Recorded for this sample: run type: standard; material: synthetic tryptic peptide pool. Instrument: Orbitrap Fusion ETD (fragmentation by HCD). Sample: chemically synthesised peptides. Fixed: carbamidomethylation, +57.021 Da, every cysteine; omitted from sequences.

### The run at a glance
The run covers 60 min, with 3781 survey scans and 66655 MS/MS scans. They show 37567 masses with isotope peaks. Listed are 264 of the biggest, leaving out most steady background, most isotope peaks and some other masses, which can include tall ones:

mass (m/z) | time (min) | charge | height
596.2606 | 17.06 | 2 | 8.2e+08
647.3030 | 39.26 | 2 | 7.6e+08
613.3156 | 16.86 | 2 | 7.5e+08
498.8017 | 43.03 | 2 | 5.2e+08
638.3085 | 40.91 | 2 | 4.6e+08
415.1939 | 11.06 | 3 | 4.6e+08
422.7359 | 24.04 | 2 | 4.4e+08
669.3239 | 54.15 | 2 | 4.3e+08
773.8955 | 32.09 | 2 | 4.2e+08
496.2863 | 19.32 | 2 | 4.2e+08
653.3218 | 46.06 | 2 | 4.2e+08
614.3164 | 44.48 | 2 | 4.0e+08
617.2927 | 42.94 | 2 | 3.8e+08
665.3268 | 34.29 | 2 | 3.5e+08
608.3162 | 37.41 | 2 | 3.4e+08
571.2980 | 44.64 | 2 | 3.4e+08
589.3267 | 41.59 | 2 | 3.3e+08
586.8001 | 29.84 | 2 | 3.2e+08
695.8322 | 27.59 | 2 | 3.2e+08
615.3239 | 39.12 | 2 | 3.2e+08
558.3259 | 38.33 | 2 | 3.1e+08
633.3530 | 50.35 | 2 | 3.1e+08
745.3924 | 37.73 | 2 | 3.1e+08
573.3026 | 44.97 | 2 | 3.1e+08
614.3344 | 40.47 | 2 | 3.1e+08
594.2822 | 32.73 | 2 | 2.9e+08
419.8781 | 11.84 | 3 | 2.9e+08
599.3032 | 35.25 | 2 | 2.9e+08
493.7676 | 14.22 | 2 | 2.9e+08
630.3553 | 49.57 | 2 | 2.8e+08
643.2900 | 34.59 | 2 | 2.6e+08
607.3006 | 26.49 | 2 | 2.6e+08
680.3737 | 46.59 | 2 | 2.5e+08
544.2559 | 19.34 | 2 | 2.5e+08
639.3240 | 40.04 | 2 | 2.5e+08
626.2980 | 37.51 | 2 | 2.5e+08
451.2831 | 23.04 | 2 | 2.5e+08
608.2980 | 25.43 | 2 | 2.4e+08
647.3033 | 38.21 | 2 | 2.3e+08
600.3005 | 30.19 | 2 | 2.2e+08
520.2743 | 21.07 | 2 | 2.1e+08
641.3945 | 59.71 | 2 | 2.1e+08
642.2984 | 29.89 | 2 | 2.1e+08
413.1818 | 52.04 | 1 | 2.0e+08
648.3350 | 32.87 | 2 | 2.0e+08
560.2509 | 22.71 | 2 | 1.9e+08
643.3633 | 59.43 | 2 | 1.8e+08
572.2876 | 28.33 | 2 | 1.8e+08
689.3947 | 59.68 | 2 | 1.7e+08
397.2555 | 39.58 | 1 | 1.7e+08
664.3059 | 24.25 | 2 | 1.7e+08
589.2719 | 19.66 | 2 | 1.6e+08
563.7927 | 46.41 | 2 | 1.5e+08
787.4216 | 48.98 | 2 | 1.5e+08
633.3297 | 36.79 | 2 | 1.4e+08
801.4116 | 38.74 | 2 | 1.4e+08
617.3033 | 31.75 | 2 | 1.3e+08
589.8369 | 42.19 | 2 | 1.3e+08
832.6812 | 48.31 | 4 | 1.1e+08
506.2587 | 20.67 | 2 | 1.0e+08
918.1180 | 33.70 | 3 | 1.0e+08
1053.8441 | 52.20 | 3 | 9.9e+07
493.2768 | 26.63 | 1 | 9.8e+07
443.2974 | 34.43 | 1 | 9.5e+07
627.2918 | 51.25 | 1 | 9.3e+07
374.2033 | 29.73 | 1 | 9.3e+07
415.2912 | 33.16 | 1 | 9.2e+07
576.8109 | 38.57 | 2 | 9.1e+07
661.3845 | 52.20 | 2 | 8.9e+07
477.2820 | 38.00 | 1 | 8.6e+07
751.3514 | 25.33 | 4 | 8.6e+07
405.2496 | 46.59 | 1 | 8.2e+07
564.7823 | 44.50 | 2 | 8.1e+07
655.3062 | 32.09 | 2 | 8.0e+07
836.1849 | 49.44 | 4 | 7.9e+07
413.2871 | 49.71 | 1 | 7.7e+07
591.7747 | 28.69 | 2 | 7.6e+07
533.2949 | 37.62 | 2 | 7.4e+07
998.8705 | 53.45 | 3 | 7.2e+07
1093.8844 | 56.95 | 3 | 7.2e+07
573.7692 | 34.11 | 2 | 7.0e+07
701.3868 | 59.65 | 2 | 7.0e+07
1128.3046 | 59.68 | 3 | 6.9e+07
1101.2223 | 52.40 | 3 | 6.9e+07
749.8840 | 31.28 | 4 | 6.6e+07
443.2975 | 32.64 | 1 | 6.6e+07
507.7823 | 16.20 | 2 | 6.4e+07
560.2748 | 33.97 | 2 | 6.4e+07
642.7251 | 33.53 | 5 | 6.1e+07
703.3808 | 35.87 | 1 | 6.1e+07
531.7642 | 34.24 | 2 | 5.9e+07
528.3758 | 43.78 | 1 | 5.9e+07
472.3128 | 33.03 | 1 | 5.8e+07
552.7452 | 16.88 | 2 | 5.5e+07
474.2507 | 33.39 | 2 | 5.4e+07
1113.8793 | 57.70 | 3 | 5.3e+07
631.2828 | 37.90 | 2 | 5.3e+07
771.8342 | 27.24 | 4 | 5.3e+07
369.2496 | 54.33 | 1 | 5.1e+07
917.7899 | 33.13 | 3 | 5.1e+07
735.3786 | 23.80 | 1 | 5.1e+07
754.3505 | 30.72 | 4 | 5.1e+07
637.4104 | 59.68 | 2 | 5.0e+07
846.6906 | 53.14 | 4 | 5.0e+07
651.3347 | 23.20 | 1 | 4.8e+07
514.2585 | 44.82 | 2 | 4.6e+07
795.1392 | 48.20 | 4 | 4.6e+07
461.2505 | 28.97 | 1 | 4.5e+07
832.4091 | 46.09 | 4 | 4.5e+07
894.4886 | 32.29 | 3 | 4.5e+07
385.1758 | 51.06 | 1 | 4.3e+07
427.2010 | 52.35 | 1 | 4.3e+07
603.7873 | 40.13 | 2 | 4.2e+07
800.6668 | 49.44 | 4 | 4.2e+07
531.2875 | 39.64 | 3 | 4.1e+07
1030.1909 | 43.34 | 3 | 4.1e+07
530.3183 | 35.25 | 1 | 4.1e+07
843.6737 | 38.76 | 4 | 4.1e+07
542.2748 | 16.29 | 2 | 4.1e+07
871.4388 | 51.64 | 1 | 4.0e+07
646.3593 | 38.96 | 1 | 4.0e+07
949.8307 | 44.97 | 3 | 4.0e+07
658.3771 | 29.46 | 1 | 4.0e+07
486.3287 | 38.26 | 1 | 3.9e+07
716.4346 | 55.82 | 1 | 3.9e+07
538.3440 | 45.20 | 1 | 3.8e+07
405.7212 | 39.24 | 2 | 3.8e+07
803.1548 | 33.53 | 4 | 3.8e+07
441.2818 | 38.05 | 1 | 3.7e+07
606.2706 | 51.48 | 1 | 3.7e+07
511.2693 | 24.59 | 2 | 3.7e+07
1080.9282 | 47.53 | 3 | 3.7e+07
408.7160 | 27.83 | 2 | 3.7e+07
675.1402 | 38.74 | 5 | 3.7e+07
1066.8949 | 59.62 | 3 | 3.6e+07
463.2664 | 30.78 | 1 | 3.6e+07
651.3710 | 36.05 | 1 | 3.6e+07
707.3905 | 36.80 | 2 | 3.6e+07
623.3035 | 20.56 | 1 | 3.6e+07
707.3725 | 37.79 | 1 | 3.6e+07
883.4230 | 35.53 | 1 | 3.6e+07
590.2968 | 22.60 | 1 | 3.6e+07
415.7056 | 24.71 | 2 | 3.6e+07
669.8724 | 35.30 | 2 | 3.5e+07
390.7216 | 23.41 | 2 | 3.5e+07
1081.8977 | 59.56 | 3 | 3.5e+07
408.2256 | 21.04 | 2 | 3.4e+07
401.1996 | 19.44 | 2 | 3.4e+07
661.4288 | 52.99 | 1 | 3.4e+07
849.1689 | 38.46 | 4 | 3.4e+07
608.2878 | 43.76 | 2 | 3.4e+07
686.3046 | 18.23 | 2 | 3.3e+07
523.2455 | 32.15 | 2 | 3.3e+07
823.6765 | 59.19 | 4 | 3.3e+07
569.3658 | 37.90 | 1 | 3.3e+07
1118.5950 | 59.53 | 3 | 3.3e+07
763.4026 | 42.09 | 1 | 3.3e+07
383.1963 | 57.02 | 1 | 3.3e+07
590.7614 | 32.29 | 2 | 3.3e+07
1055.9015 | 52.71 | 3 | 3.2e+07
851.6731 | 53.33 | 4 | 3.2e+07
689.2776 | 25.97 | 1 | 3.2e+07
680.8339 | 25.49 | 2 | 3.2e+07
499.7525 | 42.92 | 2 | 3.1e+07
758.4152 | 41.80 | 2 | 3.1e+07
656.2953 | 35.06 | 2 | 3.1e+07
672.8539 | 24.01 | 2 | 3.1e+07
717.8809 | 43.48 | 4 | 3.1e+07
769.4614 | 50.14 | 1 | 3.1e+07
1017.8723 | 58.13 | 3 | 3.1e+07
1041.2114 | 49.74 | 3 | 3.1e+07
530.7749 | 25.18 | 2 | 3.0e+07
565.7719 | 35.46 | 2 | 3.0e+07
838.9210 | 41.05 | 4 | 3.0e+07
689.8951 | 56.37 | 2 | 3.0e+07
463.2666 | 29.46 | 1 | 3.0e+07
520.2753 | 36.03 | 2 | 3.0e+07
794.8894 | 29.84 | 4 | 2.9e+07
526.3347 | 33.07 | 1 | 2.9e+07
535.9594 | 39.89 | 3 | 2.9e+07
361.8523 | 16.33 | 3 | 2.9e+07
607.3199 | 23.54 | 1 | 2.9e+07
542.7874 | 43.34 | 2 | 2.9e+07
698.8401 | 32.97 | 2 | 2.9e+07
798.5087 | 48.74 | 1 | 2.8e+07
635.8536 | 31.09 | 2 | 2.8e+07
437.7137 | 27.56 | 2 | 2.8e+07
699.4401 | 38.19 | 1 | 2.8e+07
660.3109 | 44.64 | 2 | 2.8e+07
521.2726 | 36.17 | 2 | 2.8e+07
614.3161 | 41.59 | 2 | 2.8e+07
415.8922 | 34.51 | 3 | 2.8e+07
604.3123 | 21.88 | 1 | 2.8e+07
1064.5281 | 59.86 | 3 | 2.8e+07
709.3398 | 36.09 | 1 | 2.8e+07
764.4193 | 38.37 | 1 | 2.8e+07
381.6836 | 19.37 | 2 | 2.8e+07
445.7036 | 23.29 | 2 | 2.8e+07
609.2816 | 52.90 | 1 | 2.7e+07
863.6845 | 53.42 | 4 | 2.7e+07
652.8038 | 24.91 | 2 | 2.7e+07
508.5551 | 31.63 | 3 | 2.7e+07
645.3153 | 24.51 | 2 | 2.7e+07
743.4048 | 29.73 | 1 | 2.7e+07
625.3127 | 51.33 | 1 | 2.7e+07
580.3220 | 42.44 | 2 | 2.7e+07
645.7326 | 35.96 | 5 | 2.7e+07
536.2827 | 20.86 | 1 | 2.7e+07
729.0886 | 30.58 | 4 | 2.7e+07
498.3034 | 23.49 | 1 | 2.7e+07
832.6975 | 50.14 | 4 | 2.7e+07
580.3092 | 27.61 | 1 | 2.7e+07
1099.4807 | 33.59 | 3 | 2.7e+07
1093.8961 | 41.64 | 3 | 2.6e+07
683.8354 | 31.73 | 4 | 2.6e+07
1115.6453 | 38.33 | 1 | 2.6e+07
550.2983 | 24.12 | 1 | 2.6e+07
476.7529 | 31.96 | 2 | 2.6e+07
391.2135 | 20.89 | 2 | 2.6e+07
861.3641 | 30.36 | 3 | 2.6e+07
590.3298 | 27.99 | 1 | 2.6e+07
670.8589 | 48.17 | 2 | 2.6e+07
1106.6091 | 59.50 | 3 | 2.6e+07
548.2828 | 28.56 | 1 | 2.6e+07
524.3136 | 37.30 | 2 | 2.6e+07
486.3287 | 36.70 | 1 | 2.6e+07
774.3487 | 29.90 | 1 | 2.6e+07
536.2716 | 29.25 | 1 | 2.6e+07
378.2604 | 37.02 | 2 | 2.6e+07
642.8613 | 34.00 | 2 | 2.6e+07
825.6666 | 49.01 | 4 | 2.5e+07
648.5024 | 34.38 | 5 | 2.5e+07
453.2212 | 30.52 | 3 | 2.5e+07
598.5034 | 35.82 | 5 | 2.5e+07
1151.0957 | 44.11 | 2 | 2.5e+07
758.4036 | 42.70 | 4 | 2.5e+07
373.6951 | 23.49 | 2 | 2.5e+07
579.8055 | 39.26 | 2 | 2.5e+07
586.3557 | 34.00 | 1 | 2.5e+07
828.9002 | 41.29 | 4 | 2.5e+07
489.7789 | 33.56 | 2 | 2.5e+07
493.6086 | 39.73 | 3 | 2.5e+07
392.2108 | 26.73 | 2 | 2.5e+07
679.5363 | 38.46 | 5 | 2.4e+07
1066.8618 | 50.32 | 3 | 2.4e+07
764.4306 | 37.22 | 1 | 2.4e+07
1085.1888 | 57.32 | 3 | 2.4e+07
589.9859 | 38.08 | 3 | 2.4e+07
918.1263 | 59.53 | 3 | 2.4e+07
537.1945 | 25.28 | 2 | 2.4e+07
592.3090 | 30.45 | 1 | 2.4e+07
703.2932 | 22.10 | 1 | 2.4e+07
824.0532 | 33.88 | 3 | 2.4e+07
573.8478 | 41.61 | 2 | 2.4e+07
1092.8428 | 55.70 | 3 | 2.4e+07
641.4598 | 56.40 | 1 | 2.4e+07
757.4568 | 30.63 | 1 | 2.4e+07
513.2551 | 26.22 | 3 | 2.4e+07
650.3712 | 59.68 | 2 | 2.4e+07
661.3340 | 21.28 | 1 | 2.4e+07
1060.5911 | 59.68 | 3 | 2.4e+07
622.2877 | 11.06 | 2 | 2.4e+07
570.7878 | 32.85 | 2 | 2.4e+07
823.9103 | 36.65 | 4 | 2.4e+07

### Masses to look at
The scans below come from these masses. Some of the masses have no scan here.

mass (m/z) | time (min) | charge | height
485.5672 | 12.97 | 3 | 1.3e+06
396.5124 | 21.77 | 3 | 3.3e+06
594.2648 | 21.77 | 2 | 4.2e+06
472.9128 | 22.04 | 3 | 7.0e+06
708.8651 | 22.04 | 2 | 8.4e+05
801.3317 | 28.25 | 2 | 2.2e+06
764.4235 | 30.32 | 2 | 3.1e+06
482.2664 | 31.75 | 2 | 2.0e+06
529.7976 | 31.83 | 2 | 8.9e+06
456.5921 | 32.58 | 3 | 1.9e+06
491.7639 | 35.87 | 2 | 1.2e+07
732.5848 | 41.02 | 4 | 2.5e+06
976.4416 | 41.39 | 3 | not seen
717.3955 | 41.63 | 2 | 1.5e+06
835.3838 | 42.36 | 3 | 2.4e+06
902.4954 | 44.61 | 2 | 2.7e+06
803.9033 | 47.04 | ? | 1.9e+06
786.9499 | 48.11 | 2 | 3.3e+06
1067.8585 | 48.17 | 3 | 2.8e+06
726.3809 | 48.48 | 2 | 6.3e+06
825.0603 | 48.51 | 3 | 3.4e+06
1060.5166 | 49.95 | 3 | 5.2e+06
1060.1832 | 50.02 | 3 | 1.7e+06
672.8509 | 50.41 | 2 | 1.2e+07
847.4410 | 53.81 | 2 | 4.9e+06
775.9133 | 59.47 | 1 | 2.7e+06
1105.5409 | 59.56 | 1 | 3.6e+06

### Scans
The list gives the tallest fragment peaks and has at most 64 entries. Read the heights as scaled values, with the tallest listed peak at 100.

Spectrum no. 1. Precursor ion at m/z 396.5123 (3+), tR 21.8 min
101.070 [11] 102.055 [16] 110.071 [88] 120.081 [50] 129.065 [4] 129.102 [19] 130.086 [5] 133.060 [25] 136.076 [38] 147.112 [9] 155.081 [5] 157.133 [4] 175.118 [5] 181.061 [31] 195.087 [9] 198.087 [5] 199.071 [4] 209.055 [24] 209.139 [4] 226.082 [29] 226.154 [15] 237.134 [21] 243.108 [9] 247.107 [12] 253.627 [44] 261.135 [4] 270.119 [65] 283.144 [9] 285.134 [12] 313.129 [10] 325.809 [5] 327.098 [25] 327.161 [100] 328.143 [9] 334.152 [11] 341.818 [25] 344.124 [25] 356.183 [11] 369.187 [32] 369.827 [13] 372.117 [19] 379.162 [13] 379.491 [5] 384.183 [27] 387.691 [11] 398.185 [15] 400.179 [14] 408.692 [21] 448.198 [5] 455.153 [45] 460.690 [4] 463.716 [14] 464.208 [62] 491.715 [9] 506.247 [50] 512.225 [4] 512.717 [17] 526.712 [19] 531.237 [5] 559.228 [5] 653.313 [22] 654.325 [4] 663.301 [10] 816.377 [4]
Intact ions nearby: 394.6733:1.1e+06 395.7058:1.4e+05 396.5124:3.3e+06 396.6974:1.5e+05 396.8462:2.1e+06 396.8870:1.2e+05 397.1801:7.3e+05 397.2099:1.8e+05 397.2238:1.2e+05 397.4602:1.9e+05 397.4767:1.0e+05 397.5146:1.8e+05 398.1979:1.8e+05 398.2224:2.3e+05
Plausible peptides:
1. ENQYFHVHGG (almost certain, 99%)
Assigned peaks:
ion	m/z
y2	133.060
y3	270.119
y4	369.187
y5	506.247
y5²⁺	253.627
y6	653.313
y6²⁺	327.161
y7	816.377
y7²⁺	408.692
y8-NH3²⁺	464.208
b2-H2O	226.082
a1	102.055
internal-HG	195.087
internal-HV-CO	209.139
internal-HV	237.134
internal-NQ	243.108
internal-FH	285.134
internal-YFH	448.198
imm. Q	101.070
imm. H	110.071
imm. F	120.081
imm. Y	136.076
y6 13C	654.325

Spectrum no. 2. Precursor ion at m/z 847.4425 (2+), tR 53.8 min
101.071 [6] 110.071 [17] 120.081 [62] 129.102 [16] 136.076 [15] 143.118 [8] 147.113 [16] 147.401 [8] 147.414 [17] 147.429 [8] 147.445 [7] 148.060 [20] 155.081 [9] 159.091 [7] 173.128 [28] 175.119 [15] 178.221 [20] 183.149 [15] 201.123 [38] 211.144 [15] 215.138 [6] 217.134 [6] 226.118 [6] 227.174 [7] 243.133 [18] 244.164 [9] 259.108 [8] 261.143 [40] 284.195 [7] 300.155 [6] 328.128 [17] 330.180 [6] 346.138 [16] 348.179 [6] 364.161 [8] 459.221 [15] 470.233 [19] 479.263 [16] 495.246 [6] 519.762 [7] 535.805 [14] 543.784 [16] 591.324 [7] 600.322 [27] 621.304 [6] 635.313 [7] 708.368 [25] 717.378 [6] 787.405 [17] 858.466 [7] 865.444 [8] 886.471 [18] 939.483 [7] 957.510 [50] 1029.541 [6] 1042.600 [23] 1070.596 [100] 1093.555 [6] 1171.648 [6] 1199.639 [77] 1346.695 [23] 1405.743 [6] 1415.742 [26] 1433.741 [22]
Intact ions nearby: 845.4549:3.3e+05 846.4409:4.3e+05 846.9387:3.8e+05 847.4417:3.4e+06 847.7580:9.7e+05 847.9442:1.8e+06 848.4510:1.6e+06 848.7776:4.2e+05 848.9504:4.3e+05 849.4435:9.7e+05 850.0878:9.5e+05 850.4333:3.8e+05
Plausible peptides:
1. GPLTFRDVAIEFSLE (almost certain, 99%)
Assigned peaks:
ion	m/z
y1	148.060
y2	261.143
y3	348.179
y4	495.246
b2	155.081
b7	787.405
b8	886.471
b9	957.510
b9²⁺	479.263
b10	1070.596
b10²⁺	535.805
b11	1199.639
b11²⁺	600.322
b12	1346.695
b13	1433.741
b13²⁺	717.378
y2-H2O	243.133
b9-H2O	939.483
b11-H2O²⁺	591.324
b13-H2O	1415.742
b13-H2O²⁺	708.368
a10	1042.600
a11	1171.648
a13	1405.743
internal-SL-CO	173.128
internal-PL-CO	183.149
internal-SL	201.123
internal-PL	211.144
internal-LT	215.138
internal-VAI	284.195
imm. F	120.081

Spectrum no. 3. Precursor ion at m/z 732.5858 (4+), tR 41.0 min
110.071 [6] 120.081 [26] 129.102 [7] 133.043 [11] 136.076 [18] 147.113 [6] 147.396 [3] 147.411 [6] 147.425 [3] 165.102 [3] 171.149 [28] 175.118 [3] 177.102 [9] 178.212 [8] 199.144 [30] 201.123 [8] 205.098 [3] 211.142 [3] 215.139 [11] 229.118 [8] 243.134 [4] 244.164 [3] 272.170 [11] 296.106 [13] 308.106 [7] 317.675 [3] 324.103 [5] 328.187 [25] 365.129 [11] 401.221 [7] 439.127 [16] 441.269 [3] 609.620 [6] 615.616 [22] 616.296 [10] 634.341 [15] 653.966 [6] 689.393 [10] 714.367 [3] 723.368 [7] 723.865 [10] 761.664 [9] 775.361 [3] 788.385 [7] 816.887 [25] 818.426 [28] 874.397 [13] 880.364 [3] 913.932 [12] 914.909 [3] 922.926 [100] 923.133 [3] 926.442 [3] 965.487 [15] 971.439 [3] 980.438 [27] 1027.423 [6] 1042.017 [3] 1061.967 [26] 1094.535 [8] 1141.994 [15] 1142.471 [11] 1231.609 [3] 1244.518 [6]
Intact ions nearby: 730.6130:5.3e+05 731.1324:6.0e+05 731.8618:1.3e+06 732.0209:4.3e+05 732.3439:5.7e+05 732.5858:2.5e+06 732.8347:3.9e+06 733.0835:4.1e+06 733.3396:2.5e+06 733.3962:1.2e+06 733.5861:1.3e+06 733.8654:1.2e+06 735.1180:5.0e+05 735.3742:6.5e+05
Plausible peptides:
1. VVELGFCYDPDGGTWHEFPSPHQPR (almost certain, 99%)
Assigned peaks:
ion	m/z
y1	175.118
y2	272.170
y5	634.341
y5²⁺	317.675
y7	818.426
y8	965.487
y9	1094.535
y10	1231.609
y10²⁺	616.296
y13²⁺	788.385
y14²⁺	816.887
y15²⁺	874.397
y16²⁺	922.926
y16³⁺	615.616
y17²⁺	980.438
y17³⁺	653.966
y18²⁺	1061.967
y19²⁺	1141.994
y19³⁺	761.664
b2	199.144
b3	328.187
b4	441.269
y16-H2O²⁺	913.932
y17-H2O²⁺	971.439
a2	171.149
internal-GF-CO	177.102
internal-VE-CO	201.123
internal-GF	205.098
internal-EL-CO	215.139
internal-VE	229.118
internal-EL	243.134
internal-CY-CO	296.106
internal-FC	308.106
internal-CY	324.103
internal-GFC	365.129
internal-CYD	439.127
imm. H	110.071
imm. F	120.081
imm. C(cam)	133.043
imm. Y	136.076

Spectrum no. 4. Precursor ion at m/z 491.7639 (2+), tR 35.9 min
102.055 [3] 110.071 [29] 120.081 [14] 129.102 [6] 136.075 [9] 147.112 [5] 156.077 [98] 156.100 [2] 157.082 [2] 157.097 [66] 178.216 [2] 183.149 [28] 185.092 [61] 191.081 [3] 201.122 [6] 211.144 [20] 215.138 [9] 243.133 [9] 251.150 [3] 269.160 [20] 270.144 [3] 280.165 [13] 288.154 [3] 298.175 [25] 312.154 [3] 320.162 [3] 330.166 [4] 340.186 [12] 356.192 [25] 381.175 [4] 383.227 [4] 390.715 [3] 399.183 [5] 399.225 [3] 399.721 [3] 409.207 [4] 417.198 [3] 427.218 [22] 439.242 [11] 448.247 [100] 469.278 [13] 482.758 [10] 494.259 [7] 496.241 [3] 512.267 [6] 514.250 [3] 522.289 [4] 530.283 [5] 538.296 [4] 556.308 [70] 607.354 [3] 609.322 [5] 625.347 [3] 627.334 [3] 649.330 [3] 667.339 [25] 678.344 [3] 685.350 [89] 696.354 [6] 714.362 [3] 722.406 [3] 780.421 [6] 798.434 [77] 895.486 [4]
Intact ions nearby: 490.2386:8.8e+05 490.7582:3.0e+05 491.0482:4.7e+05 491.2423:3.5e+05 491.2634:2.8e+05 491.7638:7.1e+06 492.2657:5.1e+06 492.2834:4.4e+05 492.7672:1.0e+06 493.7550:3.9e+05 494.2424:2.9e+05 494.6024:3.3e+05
Plausible peptides:
1. SPLESLSLH (almost certain, 99%)
Assigned peaks:
ion	m/z
y1	156.077
y2	269.160
y3	356.192
y4	469.278
y5	556.308
y6	685.350
y7	798.434
y7²⁺	399.721
y8	895.486
y8²⁺	448.247
b2	185.092
b3	298.175
b4	427.218
b5	514.250
b6	627.334
b7	714.362
y2-H2O	251.150
y5-H2O	538.296
y6-H2O	667.339
y7-H2O	780.421
y7-H2O²⁺	390.715
y8-H2O²⁺	439.242
b3-H2O	280.165
b4-H2O	409.207
b5-H2O	496.241
b6-H2O	609.322
b7-H2O	696.354
a2	157.097
a4	399.225
precursor-H2O²⁺	482.758
internal-PL-CO	183.149
internal-SL	201.122
internal-PL	211.144
internal-LE-CO	215.138
internal-LE	243.133
internal-SLS-H2O	270.144
internal-SLS	288.154
internal-LES-H2O	312.154
internal-LES	330.166
internal-PLE	340.186
internal-ESLS	417.198
imm. E	102.055
imm. H	110.071
y1 13C	157.082

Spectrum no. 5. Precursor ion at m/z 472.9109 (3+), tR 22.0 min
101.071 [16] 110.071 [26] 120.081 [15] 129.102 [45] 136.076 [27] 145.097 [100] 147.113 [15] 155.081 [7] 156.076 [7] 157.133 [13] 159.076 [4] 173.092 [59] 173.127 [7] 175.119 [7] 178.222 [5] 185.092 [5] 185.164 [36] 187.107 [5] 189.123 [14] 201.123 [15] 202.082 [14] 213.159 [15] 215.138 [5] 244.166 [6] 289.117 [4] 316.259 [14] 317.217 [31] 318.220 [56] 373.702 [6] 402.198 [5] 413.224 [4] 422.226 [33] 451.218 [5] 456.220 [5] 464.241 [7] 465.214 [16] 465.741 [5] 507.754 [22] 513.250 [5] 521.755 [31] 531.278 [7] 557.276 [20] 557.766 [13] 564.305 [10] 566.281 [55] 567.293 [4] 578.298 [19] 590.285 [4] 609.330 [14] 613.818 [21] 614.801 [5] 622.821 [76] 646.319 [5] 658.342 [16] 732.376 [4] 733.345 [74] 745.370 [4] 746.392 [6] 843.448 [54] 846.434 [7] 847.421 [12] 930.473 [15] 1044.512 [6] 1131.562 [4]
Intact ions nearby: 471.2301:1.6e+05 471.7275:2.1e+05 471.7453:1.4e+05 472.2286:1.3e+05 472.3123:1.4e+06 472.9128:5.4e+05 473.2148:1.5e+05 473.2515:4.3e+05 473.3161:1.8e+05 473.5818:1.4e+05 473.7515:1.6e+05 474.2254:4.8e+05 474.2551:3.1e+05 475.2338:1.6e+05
Plausible peptides:
1. TALSNSPHSRYLA (almost certain, 99%)
Assigned peaks:
ion	m/z
y5	609.330
y6	746.392
y6²⁺	373.702
y7	843.448
y7²⁺	422.226
y8	930.473
y8²⁺	465.741
y9	1044.512
y10	1131.562
y10²⁺	566.281
y11²⁺	622.821
y12²⁺	658.342
b2	173.092
y7-H2O²⁺	413.224
y10-NH3²⁺	557.766
y11-H2O²⁺	613.818
b2-H2O	155.081
a2	145.097
internal-LS-CO	173.127
internal-SP	185.092
internal-LS	201.123
internal-SN	202.082
internal-SNS	289.117
internal-LSNS	402.198
imm. H	110.071
imm. Y	136.076

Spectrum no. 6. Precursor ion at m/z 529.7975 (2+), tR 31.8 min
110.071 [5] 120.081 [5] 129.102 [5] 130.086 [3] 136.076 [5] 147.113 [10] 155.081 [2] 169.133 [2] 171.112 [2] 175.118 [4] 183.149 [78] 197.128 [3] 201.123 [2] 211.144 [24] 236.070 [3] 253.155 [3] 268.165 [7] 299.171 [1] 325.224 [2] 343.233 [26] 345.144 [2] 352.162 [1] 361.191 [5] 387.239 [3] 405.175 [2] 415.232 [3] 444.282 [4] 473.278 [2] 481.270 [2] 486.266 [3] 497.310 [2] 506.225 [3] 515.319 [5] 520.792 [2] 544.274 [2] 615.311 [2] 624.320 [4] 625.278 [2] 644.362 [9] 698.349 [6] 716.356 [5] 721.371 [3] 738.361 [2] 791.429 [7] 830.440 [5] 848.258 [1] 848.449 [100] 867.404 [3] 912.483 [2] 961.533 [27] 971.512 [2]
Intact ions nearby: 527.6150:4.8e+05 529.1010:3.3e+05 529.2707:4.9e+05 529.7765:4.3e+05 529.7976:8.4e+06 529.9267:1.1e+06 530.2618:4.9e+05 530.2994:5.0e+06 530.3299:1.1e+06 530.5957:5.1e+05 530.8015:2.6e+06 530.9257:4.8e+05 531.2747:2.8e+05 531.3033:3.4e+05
Plausible peptides:
1. PIGFEATPVK (almost certain, 99%)
Assigned peaks:
ion	m/z
y1	147.113
y3	343.233
y4	444.282
y5	515.319
y6	644.362
y7	791.429
y8	848.449
y9	961.533
y9²⁺	481.270
b2	211.144
b3	268.165
b4	415.232
b5	544.274
b6	615.311
b7	716.356
b9	912.483
y1-H2O	129.102
y1-NH3	130.086
y3-H2O	325.224
y5-H2O	497.310
y8-H2O	830.440
b7-H2O	698.349
a2	183.149
a4	387.239
precursor-H2O²⁺	520.792
internal-PV-CO	169.133
internal-IG	171.112
internal-PV	197.128
internal-GFEA	405.175
imm. F	120.081

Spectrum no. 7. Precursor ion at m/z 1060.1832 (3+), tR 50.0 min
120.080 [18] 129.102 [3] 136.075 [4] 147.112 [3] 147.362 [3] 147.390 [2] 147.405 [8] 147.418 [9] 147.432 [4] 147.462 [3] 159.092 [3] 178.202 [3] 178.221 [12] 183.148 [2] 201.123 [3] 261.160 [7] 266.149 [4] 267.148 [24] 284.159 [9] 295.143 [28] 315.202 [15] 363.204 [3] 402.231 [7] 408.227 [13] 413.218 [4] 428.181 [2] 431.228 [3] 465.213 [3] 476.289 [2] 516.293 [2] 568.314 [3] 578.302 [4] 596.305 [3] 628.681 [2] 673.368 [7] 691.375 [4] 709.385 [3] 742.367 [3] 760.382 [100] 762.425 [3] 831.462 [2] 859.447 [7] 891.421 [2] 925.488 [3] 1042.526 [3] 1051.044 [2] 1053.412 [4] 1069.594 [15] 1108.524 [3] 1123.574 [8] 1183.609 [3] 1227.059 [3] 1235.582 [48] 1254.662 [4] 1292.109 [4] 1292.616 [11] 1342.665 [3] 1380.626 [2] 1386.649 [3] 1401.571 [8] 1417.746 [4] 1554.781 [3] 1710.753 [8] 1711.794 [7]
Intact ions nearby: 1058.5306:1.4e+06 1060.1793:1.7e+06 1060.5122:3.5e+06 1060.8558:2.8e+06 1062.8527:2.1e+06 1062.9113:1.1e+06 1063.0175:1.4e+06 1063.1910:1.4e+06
Plausible peptides:
1. FFLSTLPASGECQWHYANPLVPSSSSPAK (almost certain, 99%)
Assigned peaks:
ion	m/z
y1	147.112
y3	315.202
y4	402.231
y8	760.382
y9	859.447
y11	1069.594
y12	1183.609
y13	1254.662
y14	1417.746
y15	1554.781
y23²⁺	1235.582
y24²⁺	1292.109
b2	295.143
b3	408.227
b5	596.305
b6	709.385
y1-H2O	129.102
y2-NH3	201.123
y8-H2O	742.367
y23-NH3²⁺	1227.059
b5-H2O	578.302
b6-H2O	691.375
b25-NH3²⁺	1380.626
a2	267.148
a5	568.314
internal-FL	261.160
internal-VPS-H2O	266.149
internal-VPS	284.159
imm. F	120.080
imm. Y	136.075
imm. W	159.092

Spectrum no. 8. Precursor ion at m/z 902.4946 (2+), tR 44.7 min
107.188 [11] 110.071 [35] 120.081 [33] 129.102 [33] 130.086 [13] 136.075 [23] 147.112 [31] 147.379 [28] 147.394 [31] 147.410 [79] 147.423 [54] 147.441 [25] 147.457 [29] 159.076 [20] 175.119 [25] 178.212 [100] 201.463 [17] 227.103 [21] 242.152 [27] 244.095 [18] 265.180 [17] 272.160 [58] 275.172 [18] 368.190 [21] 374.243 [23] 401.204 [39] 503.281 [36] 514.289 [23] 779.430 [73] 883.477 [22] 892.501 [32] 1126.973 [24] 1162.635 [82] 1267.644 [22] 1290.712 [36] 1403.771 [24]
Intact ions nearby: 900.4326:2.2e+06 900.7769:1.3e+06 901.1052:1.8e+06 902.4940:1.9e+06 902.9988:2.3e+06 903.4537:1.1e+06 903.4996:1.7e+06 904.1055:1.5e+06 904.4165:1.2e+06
Plausible peptides:
1. ASLELQGNVIYLEVQK (highly likely, 85%)
2. SALELQGNVIYLEVQK (less likely, 5%)
Another sequence also explains some of the peaks.
Assigned peaks (top candidate):
ion	m/z
y1	147.112
y2	275.172
y3	374.243
y4	503.281
y6	779.430
y7	892.501
y10	1162.635
y11	1290.712
y12	1403.771
b2	159.076
b3	272.160
b4	401.204
b5	514.289
y1-H2O	129.102
y1-NH3	130.086
internal-LQ	242.152
imm. Y	136.075

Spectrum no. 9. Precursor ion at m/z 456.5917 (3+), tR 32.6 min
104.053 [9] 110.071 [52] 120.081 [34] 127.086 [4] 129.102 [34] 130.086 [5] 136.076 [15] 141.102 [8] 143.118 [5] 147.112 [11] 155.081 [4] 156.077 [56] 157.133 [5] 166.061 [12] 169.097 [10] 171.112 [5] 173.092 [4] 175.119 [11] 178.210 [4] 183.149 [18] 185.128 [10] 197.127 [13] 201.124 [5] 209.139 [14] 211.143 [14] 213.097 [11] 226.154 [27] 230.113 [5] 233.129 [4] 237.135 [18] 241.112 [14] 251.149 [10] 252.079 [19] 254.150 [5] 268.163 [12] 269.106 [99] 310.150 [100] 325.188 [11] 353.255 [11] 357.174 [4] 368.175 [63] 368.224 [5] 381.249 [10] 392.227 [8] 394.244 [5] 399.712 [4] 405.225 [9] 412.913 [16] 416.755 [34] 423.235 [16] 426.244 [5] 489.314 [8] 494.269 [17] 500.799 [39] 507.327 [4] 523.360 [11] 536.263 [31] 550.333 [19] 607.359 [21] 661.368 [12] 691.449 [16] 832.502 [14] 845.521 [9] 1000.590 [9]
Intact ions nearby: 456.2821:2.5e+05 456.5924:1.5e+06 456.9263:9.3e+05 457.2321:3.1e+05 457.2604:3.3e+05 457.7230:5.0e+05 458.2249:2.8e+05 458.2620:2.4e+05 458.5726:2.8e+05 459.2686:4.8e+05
Plausible peptides:
1. MHVPAPKLALPGH (almost certain, 99%)
Assigned peaks:
ion	m/z
y1	156.077
y2	213.097
y3	310.150
y4	423.235
y5	494.269
y6	607.359
y7²⁺	368.224
y8	832.502
y8²⁺	416.755
y10	1000.590
y10²⁺	500.799
y11²⁺	550.333
y12³⁺	412.913
b2	269.106
b3	368.175
b5	536.263
y4-H2O	405.225
a2	241.112
internal-PG-CO	127.086
internal-PA-CO	141.102
internal-PG	155.081
internal-LA-CO	157.133
internal-PA	169.097
internal-LP-CO	183.149
internal-LA	185.128
internal-VP	197.127
internal-HV-CO	209.139
internal-LP	211.143
internal-PK	226.154
internal-HV	237.135
internal-VPA	268.163
internal-PAPK	394.244
internal-PAPKL	507.327
internal-PKLAL	523.360
imm. M	104.053
imm. H	110.071

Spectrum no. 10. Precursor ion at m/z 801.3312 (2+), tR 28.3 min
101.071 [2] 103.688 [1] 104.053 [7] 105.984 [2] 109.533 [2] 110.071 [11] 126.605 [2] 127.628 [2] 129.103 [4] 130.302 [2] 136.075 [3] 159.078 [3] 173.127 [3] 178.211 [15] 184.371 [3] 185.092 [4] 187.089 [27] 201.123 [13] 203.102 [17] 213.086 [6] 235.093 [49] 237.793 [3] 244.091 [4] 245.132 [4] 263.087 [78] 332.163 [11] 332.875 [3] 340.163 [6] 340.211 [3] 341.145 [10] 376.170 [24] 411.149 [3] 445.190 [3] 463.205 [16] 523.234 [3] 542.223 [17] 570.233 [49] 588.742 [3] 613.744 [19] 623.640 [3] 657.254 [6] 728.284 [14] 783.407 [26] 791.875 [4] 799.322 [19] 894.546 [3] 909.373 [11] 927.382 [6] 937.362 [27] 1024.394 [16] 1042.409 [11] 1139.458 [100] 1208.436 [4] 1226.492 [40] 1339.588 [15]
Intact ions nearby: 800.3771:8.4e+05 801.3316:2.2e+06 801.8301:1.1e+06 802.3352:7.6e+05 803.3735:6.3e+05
Plausible peptides:
1. MMLSPDQAADSDHPS (almost certain, 99%)
Assigned peaks:
ion	m/z
y2	203.102
y3	340.163
y5	542.223
y6	657.254
y7	728.284
y8	799.322
y9	927.382
y10	1042.409
y11	1139.458
y11²⁺	570.233
y12	1226.492
y12²⁺	613.744
y13	1339.588
b2	263.087
b3	376.170
b4	463.205
y2-H2O	185.092
y9-H2O	909.373
y10-H2O	1024.394
b4-H2O	445.190
a2	235.093
internal-LS-CO	173.127
internal-LS	201.123
internal-PD	213.086
internal-DQ	244.091
internal-ML	245.132
internal-MLS	332.163
internal-PDQ	341.145
imm. Q	101.071
imm. M	104.053
imm. H	110.071

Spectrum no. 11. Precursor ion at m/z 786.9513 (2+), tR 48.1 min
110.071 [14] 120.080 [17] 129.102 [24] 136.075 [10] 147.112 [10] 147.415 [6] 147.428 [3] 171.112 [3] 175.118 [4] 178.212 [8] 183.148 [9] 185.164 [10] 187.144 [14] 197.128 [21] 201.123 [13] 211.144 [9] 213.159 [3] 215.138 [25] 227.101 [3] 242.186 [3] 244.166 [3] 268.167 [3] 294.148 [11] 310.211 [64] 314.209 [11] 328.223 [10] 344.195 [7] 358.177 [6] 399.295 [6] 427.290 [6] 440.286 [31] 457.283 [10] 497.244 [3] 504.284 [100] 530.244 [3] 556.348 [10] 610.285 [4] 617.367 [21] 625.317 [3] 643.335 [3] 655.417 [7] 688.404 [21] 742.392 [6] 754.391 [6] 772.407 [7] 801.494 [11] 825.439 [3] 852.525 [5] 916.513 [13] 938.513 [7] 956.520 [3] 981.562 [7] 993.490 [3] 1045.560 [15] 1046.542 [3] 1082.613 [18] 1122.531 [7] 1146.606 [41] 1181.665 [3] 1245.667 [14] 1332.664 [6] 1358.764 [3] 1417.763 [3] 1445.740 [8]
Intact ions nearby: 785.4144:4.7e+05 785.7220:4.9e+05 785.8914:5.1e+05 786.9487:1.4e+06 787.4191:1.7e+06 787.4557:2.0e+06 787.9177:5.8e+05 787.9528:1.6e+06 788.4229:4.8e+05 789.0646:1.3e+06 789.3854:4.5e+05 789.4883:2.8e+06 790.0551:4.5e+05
Plausible peptides:
1. ITLVTEDIALPLM(ox)K (almost certain, 99%)
Assigned peaks:
ion	m/z
y1	147.112
y2	294.148
y4	504.284
y5	617.367
y6	688.404
y7	801.494
y8	916.513
y9	1045.560
y10	1146.606
y11	1245.667
y12	1358.764
b2	215.138
b3	328.223
b4	427.290
b7	772.407
b9	956.520
y1-H2O	129.102
y4-CH4SO	440.286
y8-CH4SO	852.525
y9-CH4SO	981.562
y10-CH4SO	1082.613
y11-CH4SO	1181.665
b2-H2O	197.128
b3-H2O	310.211
b7-H2O	754.391
b9-H2O	938.513
a2	187.144
a4	399.295
internal-LP-CO	183.148
internal-LV-CO	185.164
internal-VT	201.123
internal-LP	211.144
internal-LV	213.159
internal-TLV	314.209
internal-PLM(ox)	358.177

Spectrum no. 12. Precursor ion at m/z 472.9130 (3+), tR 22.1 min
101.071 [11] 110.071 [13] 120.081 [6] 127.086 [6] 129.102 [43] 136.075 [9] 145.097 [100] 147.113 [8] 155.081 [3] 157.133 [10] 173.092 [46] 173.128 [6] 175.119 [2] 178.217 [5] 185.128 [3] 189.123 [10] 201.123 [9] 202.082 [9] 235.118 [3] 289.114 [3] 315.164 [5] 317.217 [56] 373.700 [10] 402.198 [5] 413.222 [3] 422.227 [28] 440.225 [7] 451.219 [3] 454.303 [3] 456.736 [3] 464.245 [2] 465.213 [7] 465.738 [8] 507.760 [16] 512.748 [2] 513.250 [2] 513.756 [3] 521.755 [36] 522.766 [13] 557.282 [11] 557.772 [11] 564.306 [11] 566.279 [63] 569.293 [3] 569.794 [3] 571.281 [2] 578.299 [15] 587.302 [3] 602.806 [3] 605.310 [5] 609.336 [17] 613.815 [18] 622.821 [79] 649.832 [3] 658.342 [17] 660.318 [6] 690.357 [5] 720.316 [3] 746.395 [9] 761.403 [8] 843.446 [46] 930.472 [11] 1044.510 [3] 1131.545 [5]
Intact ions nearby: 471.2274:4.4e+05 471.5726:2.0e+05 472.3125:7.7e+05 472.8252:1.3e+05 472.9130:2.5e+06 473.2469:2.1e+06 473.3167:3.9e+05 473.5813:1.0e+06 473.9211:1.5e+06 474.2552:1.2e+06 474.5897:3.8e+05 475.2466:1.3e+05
The same precursor as scan 5 and at about the same time. The peaks in common include scan 5's y7²⁺, y8, y8²⁺, y9, y10, y10²⁺, y11²⁺ and y12²⁺.
Plausible peptides:
1. TALSNSPHSRYLA (almost certain, 99%)
Assigned peaks:
ion	m/z
y5	609.336
y6	746.395
y6²⁺	373.700
y7	843.446
y7²⁺	422.227
y8	930.472
y8²⁺	465.738
y9	1044.510
y9²⁺	522.766
y10	1131.545
y10²⁺	566.279
y11²⁺	622.821
y12²⁺	658.342
b2	173.092
y2-H2O	185.128
y7-H2O²⁺	413.222
y8-H2O²⁺	456.736
y9-H2O²⁺	513.756
y10-H2O²⁺	557.282
y10-NH3²⁺	557.772
y11-H2O²⁺	613.815
y12-NH3²⁺	649.832
b2-H2O	155.081
a2	145.097
internal-LS-CO	173.128
internal-LS	201.123
internal-SN	202.082
internal-PH	235.118
internal-SNS	289.114
internal-LSN	315.164
internal-LSNS	402.198
imm. H	110.071
imm. Y	136.075

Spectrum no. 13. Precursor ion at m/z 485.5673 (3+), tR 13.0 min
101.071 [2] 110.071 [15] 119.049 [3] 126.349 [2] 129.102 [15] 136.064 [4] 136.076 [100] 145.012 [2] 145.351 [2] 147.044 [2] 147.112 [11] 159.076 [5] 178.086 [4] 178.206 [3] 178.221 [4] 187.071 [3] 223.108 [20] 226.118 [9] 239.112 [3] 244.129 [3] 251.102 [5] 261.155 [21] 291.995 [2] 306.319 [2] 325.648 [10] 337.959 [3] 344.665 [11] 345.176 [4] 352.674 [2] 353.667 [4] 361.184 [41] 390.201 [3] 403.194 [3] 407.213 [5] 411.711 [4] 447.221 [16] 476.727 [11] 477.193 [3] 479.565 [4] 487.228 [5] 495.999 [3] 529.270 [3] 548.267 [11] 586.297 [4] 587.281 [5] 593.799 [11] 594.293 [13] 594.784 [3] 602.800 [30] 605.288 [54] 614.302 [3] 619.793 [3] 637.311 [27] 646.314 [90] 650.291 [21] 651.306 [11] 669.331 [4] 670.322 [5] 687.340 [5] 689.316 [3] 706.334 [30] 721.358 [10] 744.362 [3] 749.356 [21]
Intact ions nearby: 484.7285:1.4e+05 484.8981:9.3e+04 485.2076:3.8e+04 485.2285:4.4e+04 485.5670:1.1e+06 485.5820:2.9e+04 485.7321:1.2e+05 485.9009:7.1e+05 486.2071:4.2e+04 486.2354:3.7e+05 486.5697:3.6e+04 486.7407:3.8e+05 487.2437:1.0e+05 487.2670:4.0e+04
Plausible peptides:
1. YSQRDVTGTGENK (almost certain, 99%)
Assigned peaks:
ion	m/z
y1	147.112
y2	261.155
y3	390.201
y4	447.221
y5	548.267
y6	605.288
y7	706.334
y7²⁺	353.667
y11²⁺	602.800
y12²⁺	646.314
b2	251.102
b5	650.291
b5²⁺	325.648
b6	749.356
y1-H2O	129.102
y2-NH3	244.129
y6-H2O	587.281
y7-NH3	689.316
y7-H2O²⁺	344.665
y11-H2O²⁺	593.799
y11-NH3²⁺	594.293
y12-H2O²⁺	637.311
a2	223.108
a6	721.358
precursor-H2O³⁺	479.565
internal-TG	159.076
internal-GE	187.071
internal-SQRD	487.228
imm. Q	101.071
imm. Y	136.076
y11-NH3²⁺ 13C	594.784

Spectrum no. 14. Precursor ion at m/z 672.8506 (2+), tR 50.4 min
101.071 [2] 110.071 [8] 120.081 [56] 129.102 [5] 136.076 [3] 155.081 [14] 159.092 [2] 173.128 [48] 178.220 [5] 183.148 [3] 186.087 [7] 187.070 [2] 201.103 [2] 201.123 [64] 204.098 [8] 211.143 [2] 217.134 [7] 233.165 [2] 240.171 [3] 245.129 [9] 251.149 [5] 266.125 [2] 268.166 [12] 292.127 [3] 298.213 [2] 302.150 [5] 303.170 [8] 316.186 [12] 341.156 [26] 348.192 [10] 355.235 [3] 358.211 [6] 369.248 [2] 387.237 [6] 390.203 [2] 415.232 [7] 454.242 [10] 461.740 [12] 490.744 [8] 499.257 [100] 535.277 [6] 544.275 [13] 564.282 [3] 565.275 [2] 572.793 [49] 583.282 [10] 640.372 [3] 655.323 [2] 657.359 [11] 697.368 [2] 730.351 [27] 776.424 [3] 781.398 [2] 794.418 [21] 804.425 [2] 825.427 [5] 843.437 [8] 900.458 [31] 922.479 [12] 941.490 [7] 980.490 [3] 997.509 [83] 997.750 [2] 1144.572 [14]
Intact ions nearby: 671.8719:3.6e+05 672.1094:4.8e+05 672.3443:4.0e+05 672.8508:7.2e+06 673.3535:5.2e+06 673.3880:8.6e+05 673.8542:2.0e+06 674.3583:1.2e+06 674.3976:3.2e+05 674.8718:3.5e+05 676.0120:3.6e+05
Plausible peptides:
1. SIFPGLFEIHQG (almost certain, 99%)
Assigned peaks:
ion	m/z
y2	204.098
y3	341.156
y4	454.242
y5	583.282
y6	730.351
y7	843.437
y8	900.458
y9	997.509
y9²⁺	499.257
y10	1144.572
y10²⁺	572.793
b2	201.123
b3	348.192
y2-H2O	186.087
y2-NH3	187.070
y5-H2O	565.275
y7-H2O	825.427
y9-NH3	980.490
y9-NH3²⁺	490.744
y10-NH3²⁺	564.282
a2	173.128
internal-PG	155.081
internal-FP-CO	217.134
internal-FP	245.129
internal-IH	251.149
internal-HQ	266.125
internal-PGL	268.166
internal-FPG	302.150
internal-IFP	358.211
internal-LFE	390.203
internal-IFPG	415.232
internal-PGLFE	544.275
internal-PGLFEI	657.359
imm. Q	101.071
imm. H	110.071
imm. F	120.081

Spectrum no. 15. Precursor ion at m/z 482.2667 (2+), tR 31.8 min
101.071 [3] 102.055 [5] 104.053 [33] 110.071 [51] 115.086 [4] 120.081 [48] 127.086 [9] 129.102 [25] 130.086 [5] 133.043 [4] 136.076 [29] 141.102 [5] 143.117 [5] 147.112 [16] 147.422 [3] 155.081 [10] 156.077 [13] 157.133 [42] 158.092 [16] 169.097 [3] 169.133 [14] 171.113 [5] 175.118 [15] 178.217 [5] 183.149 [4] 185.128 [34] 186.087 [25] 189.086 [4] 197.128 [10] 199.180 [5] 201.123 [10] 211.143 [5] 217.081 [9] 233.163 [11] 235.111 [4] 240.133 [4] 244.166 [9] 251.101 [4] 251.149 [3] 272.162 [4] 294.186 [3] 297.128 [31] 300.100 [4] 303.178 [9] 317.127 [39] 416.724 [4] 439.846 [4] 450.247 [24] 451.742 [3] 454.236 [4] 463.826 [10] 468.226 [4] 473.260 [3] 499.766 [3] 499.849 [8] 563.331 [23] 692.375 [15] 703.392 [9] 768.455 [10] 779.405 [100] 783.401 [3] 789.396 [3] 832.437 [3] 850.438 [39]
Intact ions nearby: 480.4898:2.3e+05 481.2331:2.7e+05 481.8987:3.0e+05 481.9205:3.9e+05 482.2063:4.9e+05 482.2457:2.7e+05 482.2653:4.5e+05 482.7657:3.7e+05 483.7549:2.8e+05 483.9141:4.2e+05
Plausible peptides:
1. LASELFQR (almost certain, 99%)
Assigned peaks:
ion	m/z
y1	175.118
y2	303.178
y3	450.247
y4	563.331
y5	692.375
y6	779.405
y7	850.438
b2	185.128
b3	272.162
y1-NH3	158.092
y7-H2O	832.437
y7-H2O²⁺	416.724
a2	157.133
a3	244.166
precursor-H2O²⁺	473.260
internal-SE-CO	189.086
internal-SE	217.081
imm. Q	101.071
imm. E	102.055
imm. F	120.081

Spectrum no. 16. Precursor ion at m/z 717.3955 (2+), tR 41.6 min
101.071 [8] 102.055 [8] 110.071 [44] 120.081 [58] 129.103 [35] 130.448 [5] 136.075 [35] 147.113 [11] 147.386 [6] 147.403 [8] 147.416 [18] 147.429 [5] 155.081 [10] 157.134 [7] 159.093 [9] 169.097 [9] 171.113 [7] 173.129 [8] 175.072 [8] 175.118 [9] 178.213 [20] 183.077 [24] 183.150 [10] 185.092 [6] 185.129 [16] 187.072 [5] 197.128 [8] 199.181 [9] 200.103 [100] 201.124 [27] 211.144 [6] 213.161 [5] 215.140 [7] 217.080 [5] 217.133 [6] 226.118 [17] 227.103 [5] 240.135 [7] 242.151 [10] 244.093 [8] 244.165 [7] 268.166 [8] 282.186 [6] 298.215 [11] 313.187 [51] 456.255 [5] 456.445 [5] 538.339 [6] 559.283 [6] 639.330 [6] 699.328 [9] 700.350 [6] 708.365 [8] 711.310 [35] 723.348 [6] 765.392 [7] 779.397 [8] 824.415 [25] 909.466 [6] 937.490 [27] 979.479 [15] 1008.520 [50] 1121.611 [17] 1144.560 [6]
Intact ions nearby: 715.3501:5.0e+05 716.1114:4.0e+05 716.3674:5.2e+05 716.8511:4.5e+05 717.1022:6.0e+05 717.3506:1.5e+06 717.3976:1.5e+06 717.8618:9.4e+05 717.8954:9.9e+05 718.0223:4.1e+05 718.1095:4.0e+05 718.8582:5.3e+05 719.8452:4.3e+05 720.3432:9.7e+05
Plausible peptides:
1. AQILALLKSESSSS (highly likely, 90%)
Assigned peaks:
ion	m/z
y7	711.310
y8	824.415
y9	937.490
y10	1008.520
y11	1121.611
b2	200.103
b3	313.187
y2-H2O	175.072
b2-NH3	183.077
precursor-H2O²⁺	708.365
internal-ILA	298.215
imm. Q	101.071
imm. E	102.055

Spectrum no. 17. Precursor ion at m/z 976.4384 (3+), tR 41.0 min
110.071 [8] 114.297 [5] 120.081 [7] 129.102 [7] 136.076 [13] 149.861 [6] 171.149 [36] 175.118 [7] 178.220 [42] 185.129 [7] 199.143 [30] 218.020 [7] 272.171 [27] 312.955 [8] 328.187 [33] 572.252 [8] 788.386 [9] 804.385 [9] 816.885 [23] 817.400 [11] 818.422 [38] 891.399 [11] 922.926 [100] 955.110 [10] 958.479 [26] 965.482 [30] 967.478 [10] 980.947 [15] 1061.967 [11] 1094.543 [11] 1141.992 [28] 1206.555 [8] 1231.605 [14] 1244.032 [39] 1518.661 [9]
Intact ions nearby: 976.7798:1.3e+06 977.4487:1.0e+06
Same neutral mass as scan 3, in a different charge state and at about the same time. Shared peaks include scan 3's y8, y9, y10, y13²⁺, y14²⁺, y16²⁺, y18²⁺ and y19²⁺.
Plausible peptides:
1. VVELGFCYDPDGGTWHEFPSPHQPR (highly likely, 90%)
Assigned peaks:
ion	m/z
y1	175.118
y2	272.171
y7	818.422
y8	965.482
y9	1094.543
y10	1231.605
y13²⁺	788.386
y14²⁺	816.885
y16²⁺	922.926
y18²⁺	1061.967
y19²⁺	1141.992
y21²⁺	1244.032
b2	199.143
b3	328.187
a2	171.149
imm. H	110.071
imm. F	120.081
imm. Y	136.076
y14²⁺ 13C	817.400

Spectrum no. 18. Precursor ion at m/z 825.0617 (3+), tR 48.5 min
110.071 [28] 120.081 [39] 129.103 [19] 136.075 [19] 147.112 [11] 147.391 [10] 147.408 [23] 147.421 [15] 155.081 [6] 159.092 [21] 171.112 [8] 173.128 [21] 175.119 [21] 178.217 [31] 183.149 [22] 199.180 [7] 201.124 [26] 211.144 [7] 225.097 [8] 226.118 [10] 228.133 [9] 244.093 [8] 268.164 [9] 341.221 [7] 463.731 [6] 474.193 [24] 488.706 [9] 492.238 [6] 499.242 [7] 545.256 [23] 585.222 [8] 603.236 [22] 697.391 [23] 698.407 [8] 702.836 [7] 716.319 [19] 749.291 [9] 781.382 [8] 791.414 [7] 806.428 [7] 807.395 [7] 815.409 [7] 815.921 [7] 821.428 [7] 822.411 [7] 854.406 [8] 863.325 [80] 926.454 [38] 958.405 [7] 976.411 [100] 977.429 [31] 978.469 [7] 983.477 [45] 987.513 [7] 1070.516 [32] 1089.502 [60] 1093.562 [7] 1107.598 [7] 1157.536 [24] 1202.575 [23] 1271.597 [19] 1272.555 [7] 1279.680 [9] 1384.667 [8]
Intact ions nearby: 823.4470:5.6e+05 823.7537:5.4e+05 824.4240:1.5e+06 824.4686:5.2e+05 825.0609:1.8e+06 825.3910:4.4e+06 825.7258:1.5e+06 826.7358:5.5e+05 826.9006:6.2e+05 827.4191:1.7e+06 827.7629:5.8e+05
Plausible peptides:
1. HSFFDDNILLNSSGPLIEHSSGS (almost certain, 99%)
Assigned peaks:
ion	m/z
y5	474.193
y6	603.236
y7	716.319
y9	926.454
y9²⁺	463.731
y10	983.477
y10²⁺	492.238
y11	1070.516
y12	1157.536
y13	1271.597
y14	1384.667
b2	225.097
b6	749.291
b7	863.325
b8	976.411
b8²⁺	488.706
b9	1089.502
b9²⁺	545.256
b10	1202.575
y6-H2O	585.222
b8-H2O	958.405
internal-GP	155.081
internal-PL-CO	183.149
internal-PL	211.144
internal-NI	228.133
internal-GPL	268.164
internal-NIL	341.221
imm. H	110.071
imm. F	120.081
b8 13C	977.429

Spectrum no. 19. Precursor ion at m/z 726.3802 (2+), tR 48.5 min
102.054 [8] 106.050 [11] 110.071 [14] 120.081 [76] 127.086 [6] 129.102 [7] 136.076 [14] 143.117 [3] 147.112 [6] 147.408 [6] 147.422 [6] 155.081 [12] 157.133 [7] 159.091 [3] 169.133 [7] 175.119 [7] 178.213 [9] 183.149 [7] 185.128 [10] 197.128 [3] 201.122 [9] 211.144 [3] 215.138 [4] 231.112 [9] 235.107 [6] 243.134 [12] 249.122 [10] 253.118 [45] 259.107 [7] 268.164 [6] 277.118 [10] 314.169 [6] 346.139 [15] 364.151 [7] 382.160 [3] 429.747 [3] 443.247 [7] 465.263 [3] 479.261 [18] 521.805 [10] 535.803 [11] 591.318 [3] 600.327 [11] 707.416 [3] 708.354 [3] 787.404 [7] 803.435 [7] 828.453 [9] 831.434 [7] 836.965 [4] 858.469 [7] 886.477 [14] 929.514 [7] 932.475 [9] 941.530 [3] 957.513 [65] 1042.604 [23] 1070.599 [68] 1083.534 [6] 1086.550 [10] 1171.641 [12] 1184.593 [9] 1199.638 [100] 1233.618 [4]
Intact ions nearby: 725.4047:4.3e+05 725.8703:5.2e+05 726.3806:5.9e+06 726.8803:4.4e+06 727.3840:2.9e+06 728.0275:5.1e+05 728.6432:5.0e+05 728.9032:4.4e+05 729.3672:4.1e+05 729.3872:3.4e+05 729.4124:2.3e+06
Against scan 2, this peptide measures about 242.12 Da lighter. Recurring here: that scan's b7, b8, b9, b9²⁺, b10, b10²⁺, b11 and b11²⁺. Moved by the same mass: that scan's y3 to 106.050 (y1 here), y4 to 253.118 (y2 here).
Plausible peptides:
1. GPLTFRDVAIEFS (almost certain, 99%)
Assigned peaks:
ion	m/z
y1	106.050
y2	253.118
y3	382.160
y10	1184.593
b2	155.081
b3	268.164
b7	787.404
b8	886.477
b9	957.513
b9²⁺	479.261
b10	1070.599
b10²⁺	535.803
b11	1199.638
b11²⁺	600.327
y2-H2O	235.107
y3-H2O	364.151
b11-H2O²⁺	591.318
a2	127.086
a9	929.514
a10	1042.604
a11	1171.641
internal-AI-CO	157.133
internal-PL-CO	183.149
internal-AI	185.128
internal-LT-H2O	197.128
internal-PL	211.144
internal-LT	215.138
internal-TF-H2O	231.112
internal-IE	243.134
internal-TF	249.122
internal-EF-H2O	259.107
internal-EF	277.118
internal-AIE	314.169
imm. E	102.054
imm. F	120.081

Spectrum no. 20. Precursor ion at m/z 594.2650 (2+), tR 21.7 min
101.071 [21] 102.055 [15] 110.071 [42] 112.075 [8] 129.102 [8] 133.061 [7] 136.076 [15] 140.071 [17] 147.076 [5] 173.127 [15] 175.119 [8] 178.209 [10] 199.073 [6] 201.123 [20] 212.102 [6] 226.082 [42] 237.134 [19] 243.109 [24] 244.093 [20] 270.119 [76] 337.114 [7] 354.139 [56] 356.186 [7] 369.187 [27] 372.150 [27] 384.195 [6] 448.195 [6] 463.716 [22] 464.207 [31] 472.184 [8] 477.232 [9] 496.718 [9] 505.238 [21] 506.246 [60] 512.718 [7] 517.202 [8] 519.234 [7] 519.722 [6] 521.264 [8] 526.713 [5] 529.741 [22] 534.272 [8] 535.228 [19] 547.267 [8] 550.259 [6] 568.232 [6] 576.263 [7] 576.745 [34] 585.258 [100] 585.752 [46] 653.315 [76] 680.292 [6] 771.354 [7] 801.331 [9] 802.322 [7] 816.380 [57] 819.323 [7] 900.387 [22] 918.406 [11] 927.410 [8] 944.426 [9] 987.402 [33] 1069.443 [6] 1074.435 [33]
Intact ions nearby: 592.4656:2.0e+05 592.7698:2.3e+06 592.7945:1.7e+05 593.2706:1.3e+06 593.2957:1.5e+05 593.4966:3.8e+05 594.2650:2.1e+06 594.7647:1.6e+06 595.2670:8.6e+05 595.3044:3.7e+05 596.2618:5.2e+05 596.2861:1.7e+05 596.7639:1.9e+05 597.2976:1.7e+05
The same neutral mass as scan 1, in a different charge state and at about the same time. The peaks in common include scan 1's y2, y3, y4, y5, y6 and y7.
Plausible peptides:
1. ENQYFHVHGG (almost certain, 99%)
Assigned peaks:
ion	m/z
y2	133.061
y3	270.119
y4	369.187
y5	506.246
y6	653.315
y7	816.380
y8	944.426
y9²⁺	529.741
b2	244.093
b3	372.150
b7	918.406
y8-NH3	927.410
y8-NH3²⁺	464.207
b2-H2O	226.082
b3-H2O	354.139
b4-H2O	517.202
b6-H2O	801.331
b6-NH3	802.322
b7-H2O	900.387
b8-H2O²⁺	519.234
b8-NH3²⁺	519.722
a1	102.055
precursor-H2O²⁺	585.258
precursor-NH3²⁺	585.752
internal-HV	237.134
internal-NQ	243.109
internal-YFH	448.195
internal-FHVH	521.264
internal-YFHV	547.267
internal-QYFH	576.263
imm. Q	101.071
imm. H	110.071
imm. Y	136.076

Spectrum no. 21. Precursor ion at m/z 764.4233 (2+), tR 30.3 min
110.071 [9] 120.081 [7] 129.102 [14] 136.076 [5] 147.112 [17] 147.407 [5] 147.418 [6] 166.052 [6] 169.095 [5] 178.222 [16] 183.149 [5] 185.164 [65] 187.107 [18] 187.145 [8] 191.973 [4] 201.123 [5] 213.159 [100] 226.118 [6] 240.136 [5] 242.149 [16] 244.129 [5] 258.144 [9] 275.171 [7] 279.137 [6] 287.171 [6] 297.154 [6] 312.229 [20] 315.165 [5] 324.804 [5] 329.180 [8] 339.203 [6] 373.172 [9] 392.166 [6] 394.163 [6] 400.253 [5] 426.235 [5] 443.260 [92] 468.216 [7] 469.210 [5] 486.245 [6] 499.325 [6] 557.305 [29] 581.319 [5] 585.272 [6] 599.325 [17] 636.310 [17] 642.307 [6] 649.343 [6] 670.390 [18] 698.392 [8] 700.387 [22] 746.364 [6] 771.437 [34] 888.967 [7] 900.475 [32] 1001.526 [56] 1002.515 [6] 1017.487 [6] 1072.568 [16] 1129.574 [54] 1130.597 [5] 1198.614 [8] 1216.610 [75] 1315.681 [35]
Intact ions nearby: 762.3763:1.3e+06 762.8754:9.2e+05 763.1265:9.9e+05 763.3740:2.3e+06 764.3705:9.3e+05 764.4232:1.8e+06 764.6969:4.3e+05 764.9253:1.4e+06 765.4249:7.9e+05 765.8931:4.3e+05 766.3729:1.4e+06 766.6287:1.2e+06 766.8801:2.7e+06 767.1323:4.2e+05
Plausible peptides:
1. LVVSGATETLNPAQK (almost certain, 99%)
Assigned peaks:
ion	m/z
y1	147.112
y2	275.171
y4	443.260
y5	557.305
y6	670.390
y7	771.437
y8	900.475
y9	1001.526
y10	1072.568
y11	1129.574
y12	1216.610
y13	1315.681
b2	213.159
b3	312.229
y1-H2O	129.102
y2-NH3	258.144
y3-NH3	329.180
y4-NH3	426.235
y12-H2O	1198.614
y13-H2O²⁺	649.343
a2	185.164
internal-PA	169.095
internal-VS	187.107
internal-VSG-H2O	226.118
internal-VSG	244.129
internal-PAQ	297.154
internal-VSGA	315.165
y9 13C	1002.515

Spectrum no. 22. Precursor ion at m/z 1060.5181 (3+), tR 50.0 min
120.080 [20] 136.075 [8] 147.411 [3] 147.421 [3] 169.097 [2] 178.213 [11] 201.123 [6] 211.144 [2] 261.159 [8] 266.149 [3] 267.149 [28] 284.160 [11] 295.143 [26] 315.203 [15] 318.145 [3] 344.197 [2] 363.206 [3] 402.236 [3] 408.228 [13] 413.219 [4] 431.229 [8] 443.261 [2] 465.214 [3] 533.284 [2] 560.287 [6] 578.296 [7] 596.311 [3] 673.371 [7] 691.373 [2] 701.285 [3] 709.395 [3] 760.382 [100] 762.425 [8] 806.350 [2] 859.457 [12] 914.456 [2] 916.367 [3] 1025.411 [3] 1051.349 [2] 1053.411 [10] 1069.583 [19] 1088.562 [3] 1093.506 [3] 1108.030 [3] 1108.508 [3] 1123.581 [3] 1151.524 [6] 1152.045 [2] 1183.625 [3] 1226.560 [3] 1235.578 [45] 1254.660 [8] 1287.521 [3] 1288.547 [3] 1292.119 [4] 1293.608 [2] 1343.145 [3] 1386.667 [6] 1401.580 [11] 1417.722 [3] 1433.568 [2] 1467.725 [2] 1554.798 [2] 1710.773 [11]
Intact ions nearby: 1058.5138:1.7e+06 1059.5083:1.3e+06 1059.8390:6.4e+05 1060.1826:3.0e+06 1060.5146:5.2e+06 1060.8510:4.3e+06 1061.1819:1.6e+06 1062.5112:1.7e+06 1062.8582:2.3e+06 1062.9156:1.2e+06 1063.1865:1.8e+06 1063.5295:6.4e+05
Plausible peptides:
1. FFLSTLPASGECQWHYANPLVPSSSSPAK isolated at M+1 (highly likely, 90%)
Assigned peaks:
ion	m/z
y3	315.203
y4	402.236
y8	760.382
y9	859.457
y11	1069.583
y12	1183.625
y13	1254.660
y14	1417.722
y15	1554.798
y20²⁺	1108.030
y21²⁺	1151.524
y23²⁺	1235.578
y24²⁺	1292.119
b2	295.143
b3	408.228
b5	596.311
b6	709.395
y2-NH3	201.123
y23-H2O²⁺	1226.560
b5-H2O	578.296
b6-H2O	691.373
b20-NH3²⁺	1152.045
b23-NH3²⁺	1293.608
a2	267.149
internal-PA	169.097
internal-LP	211.144
internal-FL	261.159
internal-VPS-H2O	266.149
internal-VPS	284.160
imm. F	120.080
imm. Y	136.075

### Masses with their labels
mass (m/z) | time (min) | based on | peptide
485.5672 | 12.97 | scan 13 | YSQRDVTGTGENK
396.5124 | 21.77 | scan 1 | ENQYFHVHGG
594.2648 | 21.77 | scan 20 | ENQYFHVHGG
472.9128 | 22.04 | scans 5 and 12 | TALSNSPHSRYLA
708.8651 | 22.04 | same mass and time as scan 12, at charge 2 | TALSNSPHSRYLA
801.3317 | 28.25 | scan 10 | MMLSPDQAADSDHPS
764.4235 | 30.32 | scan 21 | LVVSGATETLNPAQK
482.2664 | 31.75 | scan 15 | LASELFQR
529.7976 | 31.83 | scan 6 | PIGFEATPVK
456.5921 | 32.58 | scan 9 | MHVPAPKLALPGH
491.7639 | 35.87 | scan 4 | SPLESLSLH
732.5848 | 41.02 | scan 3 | VVELGFCYDPDGGTWHEFPSPHQPR
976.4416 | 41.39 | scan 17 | VVELGFCYDPDGGTWHEFPSPHQPR
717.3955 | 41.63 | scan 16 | AQILALLKSESSSS
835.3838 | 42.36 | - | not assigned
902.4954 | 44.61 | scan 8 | ASLELQGNVIYLEVQK
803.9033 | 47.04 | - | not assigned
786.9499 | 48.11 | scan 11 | ITLVTEDIALPLM(ox)K
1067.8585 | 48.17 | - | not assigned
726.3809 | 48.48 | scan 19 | GPLTFRDVAIEFS
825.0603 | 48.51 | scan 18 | HSFFDDNILLNSSGPLIEHSSGS
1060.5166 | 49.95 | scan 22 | FFLSTLPASGECQWHYANPLVPSSSSPAK isolated at M+1
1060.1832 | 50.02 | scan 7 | FFLSTLPASGECQWHYANPLVPSSSSPAK
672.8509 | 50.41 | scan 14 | SIFPGLFEIHQG
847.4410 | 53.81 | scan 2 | GPLTFRDVAIEFSLE
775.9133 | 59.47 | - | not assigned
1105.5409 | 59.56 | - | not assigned